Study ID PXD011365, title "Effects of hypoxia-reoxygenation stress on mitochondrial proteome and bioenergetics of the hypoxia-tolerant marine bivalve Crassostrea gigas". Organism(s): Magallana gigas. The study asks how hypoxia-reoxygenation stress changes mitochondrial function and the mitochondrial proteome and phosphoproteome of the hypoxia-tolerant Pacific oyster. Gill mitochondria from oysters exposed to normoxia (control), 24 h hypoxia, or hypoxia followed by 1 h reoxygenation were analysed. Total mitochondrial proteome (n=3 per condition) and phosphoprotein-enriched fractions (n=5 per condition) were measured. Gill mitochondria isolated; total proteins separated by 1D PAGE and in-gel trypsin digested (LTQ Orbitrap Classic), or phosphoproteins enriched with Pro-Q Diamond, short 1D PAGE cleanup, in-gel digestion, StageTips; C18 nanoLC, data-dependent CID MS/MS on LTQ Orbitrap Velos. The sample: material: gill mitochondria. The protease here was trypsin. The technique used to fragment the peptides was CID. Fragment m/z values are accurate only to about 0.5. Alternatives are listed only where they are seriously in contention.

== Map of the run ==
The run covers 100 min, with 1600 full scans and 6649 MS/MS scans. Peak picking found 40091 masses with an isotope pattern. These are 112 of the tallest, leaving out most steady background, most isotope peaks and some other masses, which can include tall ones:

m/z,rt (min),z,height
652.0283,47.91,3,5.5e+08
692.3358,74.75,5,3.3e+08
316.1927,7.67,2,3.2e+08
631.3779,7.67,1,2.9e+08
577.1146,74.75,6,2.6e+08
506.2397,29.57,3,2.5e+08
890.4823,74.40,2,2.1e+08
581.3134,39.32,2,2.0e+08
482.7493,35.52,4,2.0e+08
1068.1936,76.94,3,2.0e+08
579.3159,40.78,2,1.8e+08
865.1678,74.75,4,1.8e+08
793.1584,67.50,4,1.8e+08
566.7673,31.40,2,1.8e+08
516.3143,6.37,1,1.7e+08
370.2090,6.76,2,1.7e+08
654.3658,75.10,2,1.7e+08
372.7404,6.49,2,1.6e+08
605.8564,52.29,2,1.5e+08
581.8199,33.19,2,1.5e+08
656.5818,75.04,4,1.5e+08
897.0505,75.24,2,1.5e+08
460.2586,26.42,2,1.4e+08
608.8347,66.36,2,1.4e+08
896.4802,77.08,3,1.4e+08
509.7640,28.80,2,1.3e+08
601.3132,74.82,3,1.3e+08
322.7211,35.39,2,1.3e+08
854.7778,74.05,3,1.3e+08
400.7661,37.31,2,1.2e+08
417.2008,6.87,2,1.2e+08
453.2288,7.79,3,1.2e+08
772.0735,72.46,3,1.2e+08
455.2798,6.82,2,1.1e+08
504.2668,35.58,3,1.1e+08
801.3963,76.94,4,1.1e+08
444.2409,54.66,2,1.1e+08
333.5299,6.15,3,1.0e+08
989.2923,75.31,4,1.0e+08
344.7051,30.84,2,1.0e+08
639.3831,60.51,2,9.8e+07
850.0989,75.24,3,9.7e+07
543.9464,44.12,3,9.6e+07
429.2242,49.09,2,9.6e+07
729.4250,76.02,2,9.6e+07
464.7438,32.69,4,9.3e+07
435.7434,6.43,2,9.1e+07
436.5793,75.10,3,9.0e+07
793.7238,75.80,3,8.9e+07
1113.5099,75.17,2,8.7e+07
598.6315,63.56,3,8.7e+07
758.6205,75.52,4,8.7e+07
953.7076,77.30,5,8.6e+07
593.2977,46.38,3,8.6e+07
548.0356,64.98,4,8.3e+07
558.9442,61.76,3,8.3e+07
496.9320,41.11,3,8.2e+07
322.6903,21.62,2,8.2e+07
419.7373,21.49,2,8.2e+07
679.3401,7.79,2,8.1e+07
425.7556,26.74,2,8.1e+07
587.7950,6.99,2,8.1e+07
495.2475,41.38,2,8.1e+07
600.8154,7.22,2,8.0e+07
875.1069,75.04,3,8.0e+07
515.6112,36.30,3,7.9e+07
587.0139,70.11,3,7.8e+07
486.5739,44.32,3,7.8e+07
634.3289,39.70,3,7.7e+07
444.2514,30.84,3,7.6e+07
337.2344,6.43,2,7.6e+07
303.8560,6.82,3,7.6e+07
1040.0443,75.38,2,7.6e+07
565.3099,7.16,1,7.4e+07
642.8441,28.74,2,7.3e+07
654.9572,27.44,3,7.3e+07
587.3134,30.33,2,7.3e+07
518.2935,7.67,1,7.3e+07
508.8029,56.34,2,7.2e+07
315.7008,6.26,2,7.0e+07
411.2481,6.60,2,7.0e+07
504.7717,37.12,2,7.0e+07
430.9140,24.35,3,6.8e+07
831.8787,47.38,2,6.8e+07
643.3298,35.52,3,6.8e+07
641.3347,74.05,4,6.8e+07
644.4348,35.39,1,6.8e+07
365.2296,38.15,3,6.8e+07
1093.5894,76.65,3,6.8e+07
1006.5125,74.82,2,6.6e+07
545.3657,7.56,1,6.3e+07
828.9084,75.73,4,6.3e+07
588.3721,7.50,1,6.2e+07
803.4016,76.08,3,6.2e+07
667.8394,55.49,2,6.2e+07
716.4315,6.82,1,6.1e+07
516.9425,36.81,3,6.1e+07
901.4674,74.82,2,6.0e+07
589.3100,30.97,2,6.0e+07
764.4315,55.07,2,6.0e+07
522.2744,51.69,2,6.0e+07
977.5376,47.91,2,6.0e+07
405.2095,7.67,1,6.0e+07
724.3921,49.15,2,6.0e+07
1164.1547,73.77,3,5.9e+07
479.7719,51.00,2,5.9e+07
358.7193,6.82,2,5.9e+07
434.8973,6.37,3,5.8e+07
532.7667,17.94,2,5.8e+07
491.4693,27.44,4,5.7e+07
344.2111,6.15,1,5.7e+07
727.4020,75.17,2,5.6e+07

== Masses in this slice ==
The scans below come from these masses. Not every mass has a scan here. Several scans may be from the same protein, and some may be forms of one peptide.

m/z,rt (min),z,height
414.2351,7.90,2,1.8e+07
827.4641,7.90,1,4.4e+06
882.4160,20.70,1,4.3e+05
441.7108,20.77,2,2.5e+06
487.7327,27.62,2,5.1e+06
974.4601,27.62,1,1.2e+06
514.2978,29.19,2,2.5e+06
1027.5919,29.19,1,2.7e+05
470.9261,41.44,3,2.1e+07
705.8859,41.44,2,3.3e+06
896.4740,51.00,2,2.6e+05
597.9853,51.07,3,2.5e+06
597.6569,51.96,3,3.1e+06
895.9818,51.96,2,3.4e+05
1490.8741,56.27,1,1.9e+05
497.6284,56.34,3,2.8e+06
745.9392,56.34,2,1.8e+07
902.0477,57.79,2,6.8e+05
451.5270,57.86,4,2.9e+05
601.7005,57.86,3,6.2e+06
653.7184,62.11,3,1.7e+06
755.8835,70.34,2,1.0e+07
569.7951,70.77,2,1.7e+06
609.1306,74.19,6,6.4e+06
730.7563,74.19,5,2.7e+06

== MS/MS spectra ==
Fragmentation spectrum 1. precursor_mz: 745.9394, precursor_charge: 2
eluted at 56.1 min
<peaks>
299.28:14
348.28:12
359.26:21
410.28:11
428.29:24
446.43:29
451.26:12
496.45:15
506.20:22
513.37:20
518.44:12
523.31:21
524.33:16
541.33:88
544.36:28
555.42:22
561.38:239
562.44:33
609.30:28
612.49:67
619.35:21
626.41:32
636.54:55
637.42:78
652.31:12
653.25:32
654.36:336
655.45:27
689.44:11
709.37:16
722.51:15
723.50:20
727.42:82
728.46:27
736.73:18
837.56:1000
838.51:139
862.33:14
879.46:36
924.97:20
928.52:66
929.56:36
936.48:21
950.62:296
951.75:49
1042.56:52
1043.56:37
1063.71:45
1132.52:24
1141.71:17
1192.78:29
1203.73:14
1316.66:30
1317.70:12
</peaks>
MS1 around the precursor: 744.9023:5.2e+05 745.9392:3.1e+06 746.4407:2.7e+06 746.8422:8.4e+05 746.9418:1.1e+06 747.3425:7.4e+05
Top candidate: LGQEILPQGPVALR
Match probability: 99%
Protein: Methylglutaconyl-CoA hydratase, mitochondrial (A0A8W8M5C1, Magallana gigas)
Interpreted peaks: {"359.26": "y3 +ALR", "555.42": "y5 +PV", "612.49": "y6 +G", "837.56": "y8 +PQ", "950.62": "y9 +L", "1063.71": "y10 +I", "1192.78": "y11 +E", "428.29": "b4", "541.33": "b5 +I", "654.36": "b6 +L", "879.46": "b8 +PQ", "936.48": "b9 +G", "1203.73": "b12 +PVA", "1316.66": "b13 +L", "410.28": "b4-H2O", "523.31": "b5-H2O", "636.54": "b6-H2O", "637.42": "b6-NH3", "513.37": "a5", "626.41": "a6", "655.45": "b6 isotope", "838.51": "y8 isotope", "951.75": "y9 isotope", "1317.70": "b13 isotope"}

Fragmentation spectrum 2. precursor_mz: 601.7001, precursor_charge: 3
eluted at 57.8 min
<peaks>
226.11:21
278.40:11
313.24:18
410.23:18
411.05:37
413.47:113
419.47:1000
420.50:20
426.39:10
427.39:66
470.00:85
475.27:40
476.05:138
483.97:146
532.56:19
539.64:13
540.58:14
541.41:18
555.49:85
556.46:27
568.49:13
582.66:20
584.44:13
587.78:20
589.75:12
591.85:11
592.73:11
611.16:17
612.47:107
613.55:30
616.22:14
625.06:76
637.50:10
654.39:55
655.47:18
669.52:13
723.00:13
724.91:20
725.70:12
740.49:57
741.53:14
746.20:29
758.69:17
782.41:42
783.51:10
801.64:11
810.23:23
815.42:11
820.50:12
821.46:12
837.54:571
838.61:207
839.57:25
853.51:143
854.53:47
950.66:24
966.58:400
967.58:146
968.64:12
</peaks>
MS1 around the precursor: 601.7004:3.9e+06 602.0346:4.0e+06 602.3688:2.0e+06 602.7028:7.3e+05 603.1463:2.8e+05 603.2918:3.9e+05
Relative to scan 1, this peptide measures about 312.21 Da heavier. Shared peaks include scan 1's y5, y6, y8 and y9. Moved by the same mass: that scan's b5 to 853.51 (b8 here), b6 to 966.58 (b9 here).
Top candidate: ALKLGQEILPQGPVALR
Match probability: 99%
Protein: Methylglutaconyl-CoA hydratase, mitochondrial (A0A8W8M5C1, Magallana gigas)
Interpreted peaks: {"555.49": "y5", "612.47": "y6 +G", "837.54": "y8 +PQ", "419.47": "y8(2+)", "950.66": "y9 +L", "476.05": "y9(2+)", "746.20": "y14(2+)", "810.23": "y15(2+) +K", "853.51": "b8", "427.39": "b8(2+)", "966.58": "b9 +L", "483.97": "b9(2+)", "625.06": "b12(2+) +PQG", "556.46": "y5 isotope", "613.55": "y6 isotope", "838.61": "y8 isotope", "854.53": "b8 isotope", "967.58": "b9 isotope"}

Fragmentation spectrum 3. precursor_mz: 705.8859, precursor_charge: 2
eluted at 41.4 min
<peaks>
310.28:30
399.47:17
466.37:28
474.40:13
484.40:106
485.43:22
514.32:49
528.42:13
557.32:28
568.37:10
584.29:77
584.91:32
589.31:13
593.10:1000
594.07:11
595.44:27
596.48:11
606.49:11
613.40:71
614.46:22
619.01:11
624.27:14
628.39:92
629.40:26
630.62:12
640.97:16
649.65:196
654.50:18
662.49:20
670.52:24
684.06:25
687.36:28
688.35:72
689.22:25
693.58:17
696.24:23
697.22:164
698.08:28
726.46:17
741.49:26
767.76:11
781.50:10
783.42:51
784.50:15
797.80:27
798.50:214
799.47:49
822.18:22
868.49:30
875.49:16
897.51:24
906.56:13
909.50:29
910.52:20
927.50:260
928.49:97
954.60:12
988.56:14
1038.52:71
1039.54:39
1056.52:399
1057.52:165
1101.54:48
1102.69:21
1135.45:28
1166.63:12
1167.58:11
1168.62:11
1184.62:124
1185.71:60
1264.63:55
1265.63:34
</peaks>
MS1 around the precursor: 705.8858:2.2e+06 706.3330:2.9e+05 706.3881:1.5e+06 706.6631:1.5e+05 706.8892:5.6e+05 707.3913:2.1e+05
Top candidate: ILKEEGINGFYK
Match probability: 99%
Protein: Phosphate carrier protein, mitochondrial (CGI_10012871, K1QYT5, Magallana gigas)
Interpreted peaks: {"310.28": "y2 +YK", "514.32": "y4 +GF", "628.39": "y5 +N", "741.49": "y6 +I", "798.50": "y7 +G", "927.50": "y8 +E", "1056.52": "y9 +E", "1184.62": "y10 +K", "593.10": "y10(2+)", "649.65": "y11(2+) +L", "484.40": "b4", "613.40": "b5 +E", "670.52": "b6 +G", "783.42": "b7 +I", "897.51": "b8 +N", "954.60": "b9 +G", "1101.54": "b10 +F", "1264.63": "b11 +Y", "909.50": "y8-H2O", "1038.52": "y9-H2O", "466.37": "b4-H2O", "595.44": "b5-H2O", "697.22": "precursor-H2O(2+)", "485.43": "b4 isotope", "614.46": "b5 isotope", "629.40": "y5 isotope", "784.50": "b7 isotope", "799.47": "y7 isotope", "928.49": "y8 isotope", "1057.52": "y9 isotope", "1102.69": "b10 isotope", "1185.71": "y10 isotope", "1265.63": "b11 isotope"}

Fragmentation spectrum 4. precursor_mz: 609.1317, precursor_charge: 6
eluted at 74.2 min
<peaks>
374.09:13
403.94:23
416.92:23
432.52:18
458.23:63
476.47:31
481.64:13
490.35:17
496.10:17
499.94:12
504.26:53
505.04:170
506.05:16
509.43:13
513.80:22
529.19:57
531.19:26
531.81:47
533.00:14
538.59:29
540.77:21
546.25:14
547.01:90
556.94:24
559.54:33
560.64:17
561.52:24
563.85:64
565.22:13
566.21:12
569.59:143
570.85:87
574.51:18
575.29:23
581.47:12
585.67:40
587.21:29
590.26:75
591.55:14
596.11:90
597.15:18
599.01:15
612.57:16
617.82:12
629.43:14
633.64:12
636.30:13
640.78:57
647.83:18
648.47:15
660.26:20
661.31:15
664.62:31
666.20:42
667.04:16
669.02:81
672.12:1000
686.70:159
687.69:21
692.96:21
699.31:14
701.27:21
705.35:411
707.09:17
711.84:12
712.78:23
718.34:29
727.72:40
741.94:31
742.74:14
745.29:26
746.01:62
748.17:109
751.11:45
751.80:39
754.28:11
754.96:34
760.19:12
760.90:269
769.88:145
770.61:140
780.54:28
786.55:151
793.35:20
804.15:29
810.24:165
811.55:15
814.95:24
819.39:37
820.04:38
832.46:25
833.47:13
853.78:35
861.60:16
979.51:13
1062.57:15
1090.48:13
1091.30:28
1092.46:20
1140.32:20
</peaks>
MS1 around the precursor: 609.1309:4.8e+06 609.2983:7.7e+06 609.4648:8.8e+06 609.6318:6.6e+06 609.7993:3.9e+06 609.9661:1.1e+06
Top candidate: FAKEENLFLMADEVYQHNVYAEGSAFHSFKK
Match probability: 99%
Protein: alanine transaminase (CGI_10016485, K1QAF3, Magallana gigas)
Interpreted peaks: {"793.35": "y6", "505.04": "y9(2+) +GSA", "569.59": "y10(2+) +E", "686.70": "y12(2+) +YA", "672.12": "y17(3+)", "832.46": "b7", "547.01": "b9(2+) +FL", "705.35": "b12(2+) +MAD", "769.88": "b13(2+) +E", "458.23": "b4-H2O", "833.47": "b7 isotope"}

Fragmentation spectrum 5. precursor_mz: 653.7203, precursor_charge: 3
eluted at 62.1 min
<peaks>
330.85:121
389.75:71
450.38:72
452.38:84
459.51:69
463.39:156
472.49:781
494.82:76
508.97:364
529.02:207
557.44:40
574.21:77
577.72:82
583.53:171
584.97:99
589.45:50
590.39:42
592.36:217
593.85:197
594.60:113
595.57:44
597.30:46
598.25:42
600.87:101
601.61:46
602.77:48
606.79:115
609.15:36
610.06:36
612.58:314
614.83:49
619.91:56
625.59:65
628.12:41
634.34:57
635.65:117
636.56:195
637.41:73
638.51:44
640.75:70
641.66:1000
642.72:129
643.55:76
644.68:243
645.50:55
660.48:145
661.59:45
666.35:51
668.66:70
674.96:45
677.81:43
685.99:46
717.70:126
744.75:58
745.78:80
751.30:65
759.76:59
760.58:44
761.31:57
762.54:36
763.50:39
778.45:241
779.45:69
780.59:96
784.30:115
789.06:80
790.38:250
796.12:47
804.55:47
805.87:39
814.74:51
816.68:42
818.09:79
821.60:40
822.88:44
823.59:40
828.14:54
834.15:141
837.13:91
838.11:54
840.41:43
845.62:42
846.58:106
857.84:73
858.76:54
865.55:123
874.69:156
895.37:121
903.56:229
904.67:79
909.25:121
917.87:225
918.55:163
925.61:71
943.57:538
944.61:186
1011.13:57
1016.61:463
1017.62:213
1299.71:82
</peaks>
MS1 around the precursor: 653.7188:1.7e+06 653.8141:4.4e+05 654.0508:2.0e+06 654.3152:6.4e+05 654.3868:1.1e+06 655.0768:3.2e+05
Top candidate: VAVLNHLGVLPSVPLTSSR
Match probability: 99%
Protein: Abhydrolase domain-containing protein 3 (A0A8W8P581, Magallana gigas)
Interpreted peaks: {"450.38": "y4", "660.48": "y6 +PL", "330.85": "y6(2+)", "846.58": "y8 +SV", "943.57": "y9 +P", "472.49": "y9(2+)", "529.02": "y10(2+) +L", "606.79": "y12(2+) +GV", "789.06": "y15(2+) +NHL", "845.62": "y16(2+) +L", "895.37": "y17(2+) +V", "634.34": "b6", "804.55": "b8 +LG", "903.56": "b9 +V", "452.38": "b9(2+)", "1016.61": "b10 +L", "508.97": "b10(2+)", "557.44": "b11(2+) +P", "600.87": "b12(2+) +S", "1299.71": "b13 +V", "463.39": "y9-H2O(2+)", "641.66": "b13-H2O(2+)", "661.59": "y6 isotope", "904.67": "b9 isotope", "944.61": "y9 isotope", "1017.62": "b10 isotope"}

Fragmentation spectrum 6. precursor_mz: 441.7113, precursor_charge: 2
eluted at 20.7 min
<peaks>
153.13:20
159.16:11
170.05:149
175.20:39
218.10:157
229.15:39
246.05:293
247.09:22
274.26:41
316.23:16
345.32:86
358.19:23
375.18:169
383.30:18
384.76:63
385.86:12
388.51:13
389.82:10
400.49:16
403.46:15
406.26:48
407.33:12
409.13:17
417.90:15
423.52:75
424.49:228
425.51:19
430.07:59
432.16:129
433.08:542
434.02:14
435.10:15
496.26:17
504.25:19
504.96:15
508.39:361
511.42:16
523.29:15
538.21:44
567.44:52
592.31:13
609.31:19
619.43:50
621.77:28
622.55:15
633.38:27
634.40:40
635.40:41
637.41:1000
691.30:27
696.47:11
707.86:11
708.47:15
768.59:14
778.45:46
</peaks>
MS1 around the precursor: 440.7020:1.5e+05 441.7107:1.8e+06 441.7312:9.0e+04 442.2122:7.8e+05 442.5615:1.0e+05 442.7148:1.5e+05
Top candidate: NMEYAVR
Match probability: 99%
Protein: alanine transaminase (CGI_10016485, K1QAF3, Magallana gigas)
Interpreted peaks: {"175.20": "y1 +R", "274.26": "y2 +V", "345.32": "y3 +A", "508.39": "y4 +Y", "637.41": "y5 +E", "384.76": "y6(2+) +M", "246.05": "b2 +NM", "375.18": "b3 +E", "538.21": "b4 +Y", "619.43": "y5-H2O", "229.15": "b2-NH3", "358.19": "b3-NH3", "691.30": "b6-NH3", "218.10": "a2", "433.08": "precursor-H2O(2+)"}

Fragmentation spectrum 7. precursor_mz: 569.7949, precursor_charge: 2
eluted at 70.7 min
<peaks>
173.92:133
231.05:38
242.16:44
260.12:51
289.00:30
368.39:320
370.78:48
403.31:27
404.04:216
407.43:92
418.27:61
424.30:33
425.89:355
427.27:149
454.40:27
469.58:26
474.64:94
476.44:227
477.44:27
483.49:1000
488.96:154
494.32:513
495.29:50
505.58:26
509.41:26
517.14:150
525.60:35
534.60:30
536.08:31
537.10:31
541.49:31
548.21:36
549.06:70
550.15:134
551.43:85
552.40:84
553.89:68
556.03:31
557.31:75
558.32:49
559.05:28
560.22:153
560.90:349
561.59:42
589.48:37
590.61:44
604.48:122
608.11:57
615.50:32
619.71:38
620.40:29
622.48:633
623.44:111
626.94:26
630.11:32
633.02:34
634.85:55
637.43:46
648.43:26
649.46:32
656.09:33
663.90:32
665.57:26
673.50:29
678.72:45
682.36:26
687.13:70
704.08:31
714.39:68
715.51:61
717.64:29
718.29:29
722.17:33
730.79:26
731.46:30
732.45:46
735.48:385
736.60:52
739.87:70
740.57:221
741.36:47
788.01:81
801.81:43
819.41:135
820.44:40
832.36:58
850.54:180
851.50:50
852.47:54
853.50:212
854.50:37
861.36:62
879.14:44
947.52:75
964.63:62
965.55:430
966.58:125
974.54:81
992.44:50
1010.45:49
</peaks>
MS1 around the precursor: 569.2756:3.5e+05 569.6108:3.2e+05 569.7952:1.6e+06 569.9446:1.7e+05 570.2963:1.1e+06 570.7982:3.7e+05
Top candidate: [Acetyl]-MDDIKSFLK
Match probability: 99%
Protein: Failed axon connections-like protein (A0A8W8L3P2, Magallana gigas)
Interpreted peaks: {"260.12": "y2 +LK", "407.43": "y3 +F", "494.32": "y4 +S", "622.48": "y5 +K", "735.48": "y6 +I", "368.39": "y6(2+)", "850.54": "y7 +D", "425.89": "y7(2+)", "965.55": "y8 +D", "483.49": "y8(2+)", "173.92": "b1 +[Acetyl]-M", "289.00": "b2 +D", "404.04": "b3 +D", "517.14": "b4 +I", "732.45": "b6 +KS", "992.44": "b8 +FL", "242.16": "y2-H2O", "476.44": "y4-H2O", "604.48": "y5-H2O", "947.52": "y8-H2O", "714.39": "b6-H2O", "861.36": "b7-H2O", "974.54": "b8-H2O", "560.90": "precursor-H2O(2+)", "495.29": "y4 isotope", "623.44": "y5 isotope", "736.60": "y6 isotope", "966.58": "y8 isotope"}

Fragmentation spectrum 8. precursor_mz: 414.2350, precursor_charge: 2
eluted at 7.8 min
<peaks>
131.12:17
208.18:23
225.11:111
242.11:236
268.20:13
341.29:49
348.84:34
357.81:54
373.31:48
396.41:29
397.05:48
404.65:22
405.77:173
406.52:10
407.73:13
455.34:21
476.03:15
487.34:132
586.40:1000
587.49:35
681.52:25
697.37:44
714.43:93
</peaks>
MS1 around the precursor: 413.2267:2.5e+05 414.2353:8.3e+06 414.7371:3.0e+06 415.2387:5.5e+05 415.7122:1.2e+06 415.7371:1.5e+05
Top candidate: IQVNPEK
Match probability: 99%
Protein: Phosphate carrier protein, mitochondrial (CGI_10012871, K1QYT5, Magallana gigas)
Interpreted peaks: {"373.31": "y3 +PEK", "487.34": "y4 +N", "586.40": "y5 +V", "714.43": "y6 +Q", "357.81": "y6(2+)", "242.11": "b2 +IQ", "341.29": "b3 +V", "455.34": "b4 +N", "681.52": "b6 +PE", "697.37": "y6-NH3", "348.84": "y6-H2O(2+)", "225.11": "b2-NH3", "587.49": "y5 isotope"}

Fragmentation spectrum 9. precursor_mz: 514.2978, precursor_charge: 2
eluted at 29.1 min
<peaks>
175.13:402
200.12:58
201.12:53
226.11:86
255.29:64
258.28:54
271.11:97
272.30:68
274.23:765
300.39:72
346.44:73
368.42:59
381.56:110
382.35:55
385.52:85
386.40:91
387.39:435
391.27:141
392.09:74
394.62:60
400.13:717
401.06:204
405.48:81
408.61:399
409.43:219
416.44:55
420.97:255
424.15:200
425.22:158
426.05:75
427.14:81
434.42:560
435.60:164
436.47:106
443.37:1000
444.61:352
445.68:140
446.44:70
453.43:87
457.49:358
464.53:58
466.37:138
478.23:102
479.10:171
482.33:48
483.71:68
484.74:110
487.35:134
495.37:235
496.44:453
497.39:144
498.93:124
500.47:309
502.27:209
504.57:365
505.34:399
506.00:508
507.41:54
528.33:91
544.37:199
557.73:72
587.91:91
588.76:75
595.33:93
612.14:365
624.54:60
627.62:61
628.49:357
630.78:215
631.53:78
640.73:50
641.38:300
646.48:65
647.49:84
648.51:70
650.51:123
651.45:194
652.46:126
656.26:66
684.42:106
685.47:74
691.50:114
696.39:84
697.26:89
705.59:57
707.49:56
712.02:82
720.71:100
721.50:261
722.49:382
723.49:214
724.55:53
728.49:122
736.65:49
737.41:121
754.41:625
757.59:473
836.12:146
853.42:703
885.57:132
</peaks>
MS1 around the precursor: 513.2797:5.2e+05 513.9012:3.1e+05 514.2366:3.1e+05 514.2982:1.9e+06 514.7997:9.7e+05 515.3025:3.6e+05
Top candidate: AAQEQLLVR
Match probability: 99%
Protein: Fructose-bisphosphate aldolase (A0A8W8MNT7, Magallana gigas)
Interpreted peaks: {"175.13": "y1 +R", "274.23": "y2 +V", "387.39": "y3 +L", "500.47": "y4 +L", "628.49": "y5 +Q", "757.59": "y6 +E", "885.57": "y7 +Q", "443.37": "y7(2+)", "479.10": "y8(2+) +A", "271.11": "b3 +AAQ", "400.13": "b4 +E", "528.33": "b5 +Q", "641.38": "b6 +L", "754.41": "b7 +L", "853.42": "b8 +V", "737.41": "b7-NH3", "505.34": "precursor-H2O(2+)", "401.06": "b4 isotope"}

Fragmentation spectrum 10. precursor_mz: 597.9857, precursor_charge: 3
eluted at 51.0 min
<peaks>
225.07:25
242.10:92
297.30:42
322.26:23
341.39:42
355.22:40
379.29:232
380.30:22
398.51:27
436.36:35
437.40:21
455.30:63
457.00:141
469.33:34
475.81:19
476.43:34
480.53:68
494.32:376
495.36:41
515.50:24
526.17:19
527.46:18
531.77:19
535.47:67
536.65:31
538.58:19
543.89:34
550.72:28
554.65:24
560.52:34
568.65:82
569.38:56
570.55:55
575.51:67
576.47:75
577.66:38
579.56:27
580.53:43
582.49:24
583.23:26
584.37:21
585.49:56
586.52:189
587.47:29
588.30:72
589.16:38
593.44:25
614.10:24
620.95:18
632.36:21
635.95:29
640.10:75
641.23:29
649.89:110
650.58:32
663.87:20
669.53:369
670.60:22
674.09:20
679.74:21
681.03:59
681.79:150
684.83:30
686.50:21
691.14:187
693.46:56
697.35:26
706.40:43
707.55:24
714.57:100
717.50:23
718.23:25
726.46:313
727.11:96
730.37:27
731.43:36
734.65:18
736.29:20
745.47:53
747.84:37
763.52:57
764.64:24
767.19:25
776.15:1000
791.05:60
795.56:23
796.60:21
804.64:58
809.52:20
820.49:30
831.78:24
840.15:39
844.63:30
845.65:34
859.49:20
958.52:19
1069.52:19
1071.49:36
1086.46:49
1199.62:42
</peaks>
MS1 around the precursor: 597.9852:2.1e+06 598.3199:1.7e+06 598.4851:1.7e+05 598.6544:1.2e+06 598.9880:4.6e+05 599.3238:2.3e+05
Against scan 8, this peptide measures about 964.48 Da heavier. Recurring here: that scan's b2 and b4. Shifted by that mass, divided by the ion's charge: scan 8's y6(2+) to 840.15 (y15(2+) here).
Top candidate: IQVNPEKYGGIVN[Deamidated]GFR
Match probability: 99%
Protein: Phosphate carrier protein, mitochondrial (CGI_10012871, K1QYT5, Magallana gigas)
Interpreted peaks: {"322.26": "y2 +FR", "379.29": "y3 +G", "494.32": "y4 +N[Deamidated]", "593.44": "y5 +V", "706.40": "y6 +I", "763.52": "y7 +G", "820.49": "y8 +G", "669.53": "y12(2+)", "726.46": "y13(2+) +N", "776.15": "y14(2+) +V", "840.15": "y15(2+) +Q", "242.10": "b2 +IQ", "455.30": "b4 +VN", "809.52": "b7 +PEK", "543.89": "b10(2+) +YGG", "1199.62": "b11 +I", "649.89": "b12(2+) +V", "745.47": "y7-H2O", "380.30": "y3 isotope", "495.36": "y4 isotope", "764.64": "y7 isotope"}

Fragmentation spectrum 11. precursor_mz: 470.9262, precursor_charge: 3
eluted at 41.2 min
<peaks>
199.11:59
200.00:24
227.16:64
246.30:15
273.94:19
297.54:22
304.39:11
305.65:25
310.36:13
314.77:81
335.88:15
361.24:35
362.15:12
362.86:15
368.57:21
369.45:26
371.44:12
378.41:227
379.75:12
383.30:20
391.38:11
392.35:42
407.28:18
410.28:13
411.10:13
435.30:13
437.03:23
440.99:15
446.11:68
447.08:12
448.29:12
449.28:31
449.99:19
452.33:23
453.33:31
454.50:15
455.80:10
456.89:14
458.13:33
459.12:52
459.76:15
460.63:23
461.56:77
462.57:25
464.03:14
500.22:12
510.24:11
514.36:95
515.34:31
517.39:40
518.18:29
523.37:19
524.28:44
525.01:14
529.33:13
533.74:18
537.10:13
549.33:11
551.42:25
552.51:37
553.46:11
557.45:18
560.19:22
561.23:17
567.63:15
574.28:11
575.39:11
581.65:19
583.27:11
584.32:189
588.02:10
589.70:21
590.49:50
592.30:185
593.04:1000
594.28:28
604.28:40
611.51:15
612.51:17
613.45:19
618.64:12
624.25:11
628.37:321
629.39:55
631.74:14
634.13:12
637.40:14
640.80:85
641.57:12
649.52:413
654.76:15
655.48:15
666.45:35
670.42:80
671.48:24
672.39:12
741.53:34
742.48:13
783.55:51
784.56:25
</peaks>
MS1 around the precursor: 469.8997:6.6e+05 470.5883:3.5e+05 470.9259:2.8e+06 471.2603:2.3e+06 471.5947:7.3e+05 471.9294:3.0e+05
Same neutral mass as scan 3, in a different charge state and at about the same time. The peaks in common include that scan's b6, b7, y4, y5, y6, y10(2+) and y11(2+).
Top candidate: ILKEEGINGFYK
Match probability: 99%
Protein: Phosphate carrier protein, mitochondrial (CGI_10012871, K1QYT5, Magallana gigas)
Interpreted peaks: {"514.36": "y4", "628.37": "y5 +N", "314.77": "y5(2+)", "741.53": "y6 +I", "593.04": "y10(2+)", "649.52": "y11(2+) +L", "227.16": "b2 +IL", "670.42": "b6", "783.55": "b7 +I", "392.35": "b7(2+)", "449.28": "b8(2+) +N", "551.42": "b10(2+) +GF", "640.80": "y11-NH3(2+) or y11-H2O(2+)", "515.34": "y4 isotope", "629.39": "y5 isotope", "671.48": "b6 isotope", "742.48": "y6 isotope", "784.56": "b7 isotope"}

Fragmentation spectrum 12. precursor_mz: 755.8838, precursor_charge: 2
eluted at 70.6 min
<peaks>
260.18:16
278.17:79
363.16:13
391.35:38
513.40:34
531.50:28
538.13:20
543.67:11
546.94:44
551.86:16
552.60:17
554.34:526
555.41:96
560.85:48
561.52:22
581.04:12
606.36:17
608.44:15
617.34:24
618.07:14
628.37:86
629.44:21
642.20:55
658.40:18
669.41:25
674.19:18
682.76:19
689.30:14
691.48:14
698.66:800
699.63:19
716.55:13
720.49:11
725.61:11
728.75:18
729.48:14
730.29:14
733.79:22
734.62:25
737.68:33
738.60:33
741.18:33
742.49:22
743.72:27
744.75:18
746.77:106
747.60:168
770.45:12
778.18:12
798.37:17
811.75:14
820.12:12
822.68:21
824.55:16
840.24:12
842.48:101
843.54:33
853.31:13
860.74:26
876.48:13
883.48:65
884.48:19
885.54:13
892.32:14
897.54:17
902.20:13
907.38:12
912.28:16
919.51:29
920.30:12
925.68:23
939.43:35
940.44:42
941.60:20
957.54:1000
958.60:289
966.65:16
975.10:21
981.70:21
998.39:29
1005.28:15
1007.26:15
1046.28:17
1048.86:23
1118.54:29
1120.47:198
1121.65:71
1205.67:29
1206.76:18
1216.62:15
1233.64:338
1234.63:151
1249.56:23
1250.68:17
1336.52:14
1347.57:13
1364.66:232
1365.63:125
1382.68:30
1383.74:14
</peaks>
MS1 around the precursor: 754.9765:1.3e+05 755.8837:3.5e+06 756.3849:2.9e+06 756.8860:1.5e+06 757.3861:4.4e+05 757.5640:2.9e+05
Top candidate: none found

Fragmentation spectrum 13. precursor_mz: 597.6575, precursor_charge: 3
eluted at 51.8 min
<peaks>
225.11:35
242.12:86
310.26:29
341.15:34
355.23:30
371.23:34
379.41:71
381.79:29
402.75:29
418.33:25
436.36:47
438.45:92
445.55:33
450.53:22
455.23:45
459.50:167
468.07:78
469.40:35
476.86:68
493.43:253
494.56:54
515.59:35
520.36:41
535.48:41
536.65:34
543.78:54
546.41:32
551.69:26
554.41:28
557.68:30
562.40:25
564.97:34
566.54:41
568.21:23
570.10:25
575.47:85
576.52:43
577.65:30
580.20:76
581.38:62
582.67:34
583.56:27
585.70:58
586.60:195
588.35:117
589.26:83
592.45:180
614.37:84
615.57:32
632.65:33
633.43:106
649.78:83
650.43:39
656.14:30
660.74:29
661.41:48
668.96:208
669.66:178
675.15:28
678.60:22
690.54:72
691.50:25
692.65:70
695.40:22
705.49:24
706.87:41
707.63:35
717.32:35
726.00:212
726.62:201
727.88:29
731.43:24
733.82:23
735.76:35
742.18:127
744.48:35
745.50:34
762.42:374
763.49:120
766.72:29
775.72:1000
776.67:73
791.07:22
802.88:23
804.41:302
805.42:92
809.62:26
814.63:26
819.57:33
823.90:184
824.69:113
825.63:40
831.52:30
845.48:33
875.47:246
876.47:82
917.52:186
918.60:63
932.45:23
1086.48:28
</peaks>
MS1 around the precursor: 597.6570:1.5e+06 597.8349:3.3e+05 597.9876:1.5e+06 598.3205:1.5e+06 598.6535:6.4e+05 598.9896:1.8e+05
Relative to scan 10, this peptide measures about 0.98 Da lighter. Shared peaks include that scan's b2, b4, b12(2+), y3, y13(2+) and y14(2+).
Top candidate: IQVNPEKYGGIVNGFR
Match probability: 99%
Protein: Phosphate carrier protein, mitochondrial (CGI_10012871, K1QYT5, Magallana gigas)
Interpreted peaks: {"379.41": "y3 +GFR", "493.43": "y4 +N", "592.45": "y5 +V", "705.49": "y6 +I", "762.42": "y7 +G", "819.57": "y8 +G", "668.96": "y12(2+)", "726.00": "y13(2+) +N", "775.72": "y14(2+) +V", "242.12": "b2 +IQ", "455.23": "b4 +VN", "649.78": "b12(2+)", "575.47": "y5-NH3", "494.56": "y4 isotope", "576.52": "y5-NH3 isotope", "763.49": "y7 isotope"}

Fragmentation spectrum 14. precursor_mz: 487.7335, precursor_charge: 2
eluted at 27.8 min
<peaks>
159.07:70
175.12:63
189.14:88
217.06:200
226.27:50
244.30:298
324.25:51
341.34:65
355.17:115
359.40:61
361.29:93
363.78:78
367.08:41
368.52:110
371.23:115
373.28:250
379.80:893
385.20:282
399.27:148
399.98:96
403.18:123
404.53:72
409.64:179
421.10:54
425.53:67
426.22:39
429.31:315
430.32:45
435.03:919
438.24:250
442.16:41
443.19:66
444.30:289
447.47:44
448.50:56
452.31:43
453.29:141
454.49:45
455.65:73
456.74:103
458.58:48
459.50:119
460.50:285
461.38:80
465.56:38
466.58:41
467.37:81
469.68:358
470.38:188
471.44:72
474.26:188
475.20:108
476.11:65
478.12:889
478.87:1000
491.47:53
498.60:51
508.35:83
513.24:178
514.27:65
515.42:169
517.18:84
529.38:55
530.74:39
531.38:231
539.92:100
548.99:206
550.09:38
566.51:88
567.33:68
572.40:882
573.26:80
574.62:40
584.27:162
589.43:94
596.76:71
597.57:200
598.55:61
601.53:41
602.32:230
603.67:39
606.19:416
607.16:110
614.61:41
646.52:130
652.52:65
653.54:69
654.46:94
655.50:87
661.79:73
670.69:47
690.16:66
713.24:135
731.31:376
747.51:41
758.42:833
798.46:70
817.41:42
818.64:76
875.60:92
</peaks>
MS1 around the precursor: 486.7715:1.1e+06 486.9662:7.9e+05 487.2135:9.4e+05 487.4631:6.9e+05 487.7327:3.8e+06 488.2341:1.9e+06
Top candidate: DTWGAAEPK
Match probability: 99%
Protein: Peptidoglycan recognition protein (CGI_10009905, K1RK66, Magallana gigas)
Interpreted peaks: {"244.30": "y2 +PK", "373.28": "y3 +E", "444.30": "y4 +A", "515.42": "y5 +A", "572.40": "y6 +G", "758.42": "y7 +W", "379.80": "y7(2+)", "217.06": "b2 +DT", "403.18": "b3 +W", "531.38": "b5 +GA", "602.32": "b6 +A", "731.31": "b7 +E", "226.27": "y2-H2O", "426.22": "y4-H2O", "385.20": "b3-H2O", "442.16": "b4-H2O", "513.24": "b5-H2O", "584.27": "b6-H2O", "189.14": "a2", "478.87": "precursor-H2O(2+)", "159.07": "Imm-W", "514.27": "b5-H2O isotope", "573.26": "y6 isotope"}

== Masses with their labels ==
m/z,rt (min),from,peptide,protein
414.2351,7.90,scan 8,IQVNPEK,"Phosphate carrier protein, mitochondrial (K1QYT5)"
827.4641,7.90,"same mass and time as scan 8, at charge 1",IQVNPEK,"Phosphate carrier protein, mitochondrial (K1QYT5)"
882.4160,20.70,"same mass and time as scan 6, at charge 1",NMEYAVR,alanine transaminase (K1QAF3)
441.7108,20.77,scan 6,NMEYAVR,alanine transaminase (K1QAF3)
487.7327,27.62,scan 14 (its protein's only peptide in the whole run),DTWGAAEPK,Peptidoglycan recognition protein (K1RK66) (rests on one peptide)
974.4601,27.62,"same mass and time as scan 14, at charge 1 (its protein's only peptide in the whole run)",DTWGAAEPK,Peptidoglycan recognition protein (K1RK66) (rests on one peptide)
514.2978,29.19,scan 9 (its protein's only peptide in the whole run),AAQEQLLVR,Fructose-bisphosphate aldolase (A0A8W8MNT7) (rests on one peptide)
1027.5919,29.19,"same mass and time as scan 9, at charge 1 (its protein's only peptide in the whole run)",AAQEQLLVR,Fructose-bisphosphate aldolase (A0A8W8MNT7) (rests on one peptide)
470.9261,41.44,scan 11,ILKEEGINGFYK,"Phosphate carrier protein, mitochondrial (K1QYT5)"
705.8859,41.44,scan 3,ILKEEGINGFYK,"Phosphate carrier protein, mitochondrial (K1QYT5)"
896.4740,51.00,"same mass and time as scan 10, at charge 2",IQVNPEKYGGIVN[Deamidated]GFR,"Phosphate carrier protein, mitochondrial (K1QYT5)"
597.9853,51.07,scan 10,IQVNPEKYGGIVN[Deamidated]GFR,"Phosphate carrier protein, mitochondrial (K1QYT5)"
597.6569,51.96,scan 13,IQVNPEKYGGIVNGFR,"Phosphate carrier protein, mitochondrial (K1QYT5)"
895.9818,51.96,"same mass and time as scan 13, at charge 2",IQVNPEKYGGIVNGFR,"Phosphate carrier protein, mitochondrial (K1QYT5)"
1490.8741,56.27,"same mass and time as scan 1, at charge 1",LGQEILPQGPVALR,"Methylglutaconyl-CoA hydratase, mitochondrial (A0A8W8M5C1)"
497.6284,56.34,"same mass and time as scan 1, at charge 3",LGQEILPQGPVALR,"Methylglutaconyl-CoA hydratase, mitochondrial (A0A8W8M5C1)"
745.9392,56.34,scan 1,LGQEILPQGPVALR,"Methylglutaconyl-CoA hydratase, mitochondrial (A0A8W8M5C1)"
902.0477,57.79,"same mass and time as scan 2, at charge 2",ALKLGQEILPQGPVALR,"Methylglutaconyl-CoA hydratase, mitochondrial (A0A8W8M5C1)"
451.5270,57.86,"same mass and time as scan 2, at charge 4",ALKLGQEILPQGPVALR,"Methylglutaconyl-CoA hydratase, mitochondrial (A0A8W8M5C1)"
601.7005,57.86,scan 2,ALKLGQEILPQGPVALR,"Methylglutaconyl-CoA hydratase, mitochondrial (A0A8W8M5C1)"
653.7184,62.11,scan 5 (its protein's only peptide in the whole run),VAVLNHLGVLPSVPLTSSR,Abhydrolase domain-containing protein 3 (A0A8W8P581) (rests on one peptide)
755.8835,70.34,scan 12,unassigned,-
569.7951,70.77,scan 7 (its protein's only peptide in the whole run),[Acetyl]-MDDIKSFLK,Failed axon connections-like protein (A0A8W8L3P2) (rests on one peptide)
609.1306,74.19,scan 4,FAKEENLFLMADEVYQHNVYAEGSAFHSFKK,alanine transaminase (K1QAF3)
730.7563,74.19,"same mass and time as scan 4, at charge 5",FAKEENLFLMADEVYQHNVYAEGSAFHSFKK,alanine transaminase (K1QAF3)

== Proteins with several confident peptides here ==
- Scans 1 and 2: 2 peptides of Methylglutaconyl-CoA hydratase, mitochondrial (A0A8W8M5C1, Magallana gigas). These scans cover residues 237-253 of its 305 residues.
- Scans 3, 8, 10, 11 and 13: 3 peptides of Phosphate carrier protein, mitochondrial (CGI_10012871, K1QYT5, Magallana gigas). These scans cover residues 234-249 and 348-359 of its 503 residues.
- Scans 4 and 6: 2 peptides of alanine transaminase (CGI_10016485, K1QAF3, Magallana gigas). These scans cover residues 28-34 and 258-288 of its 492 residues.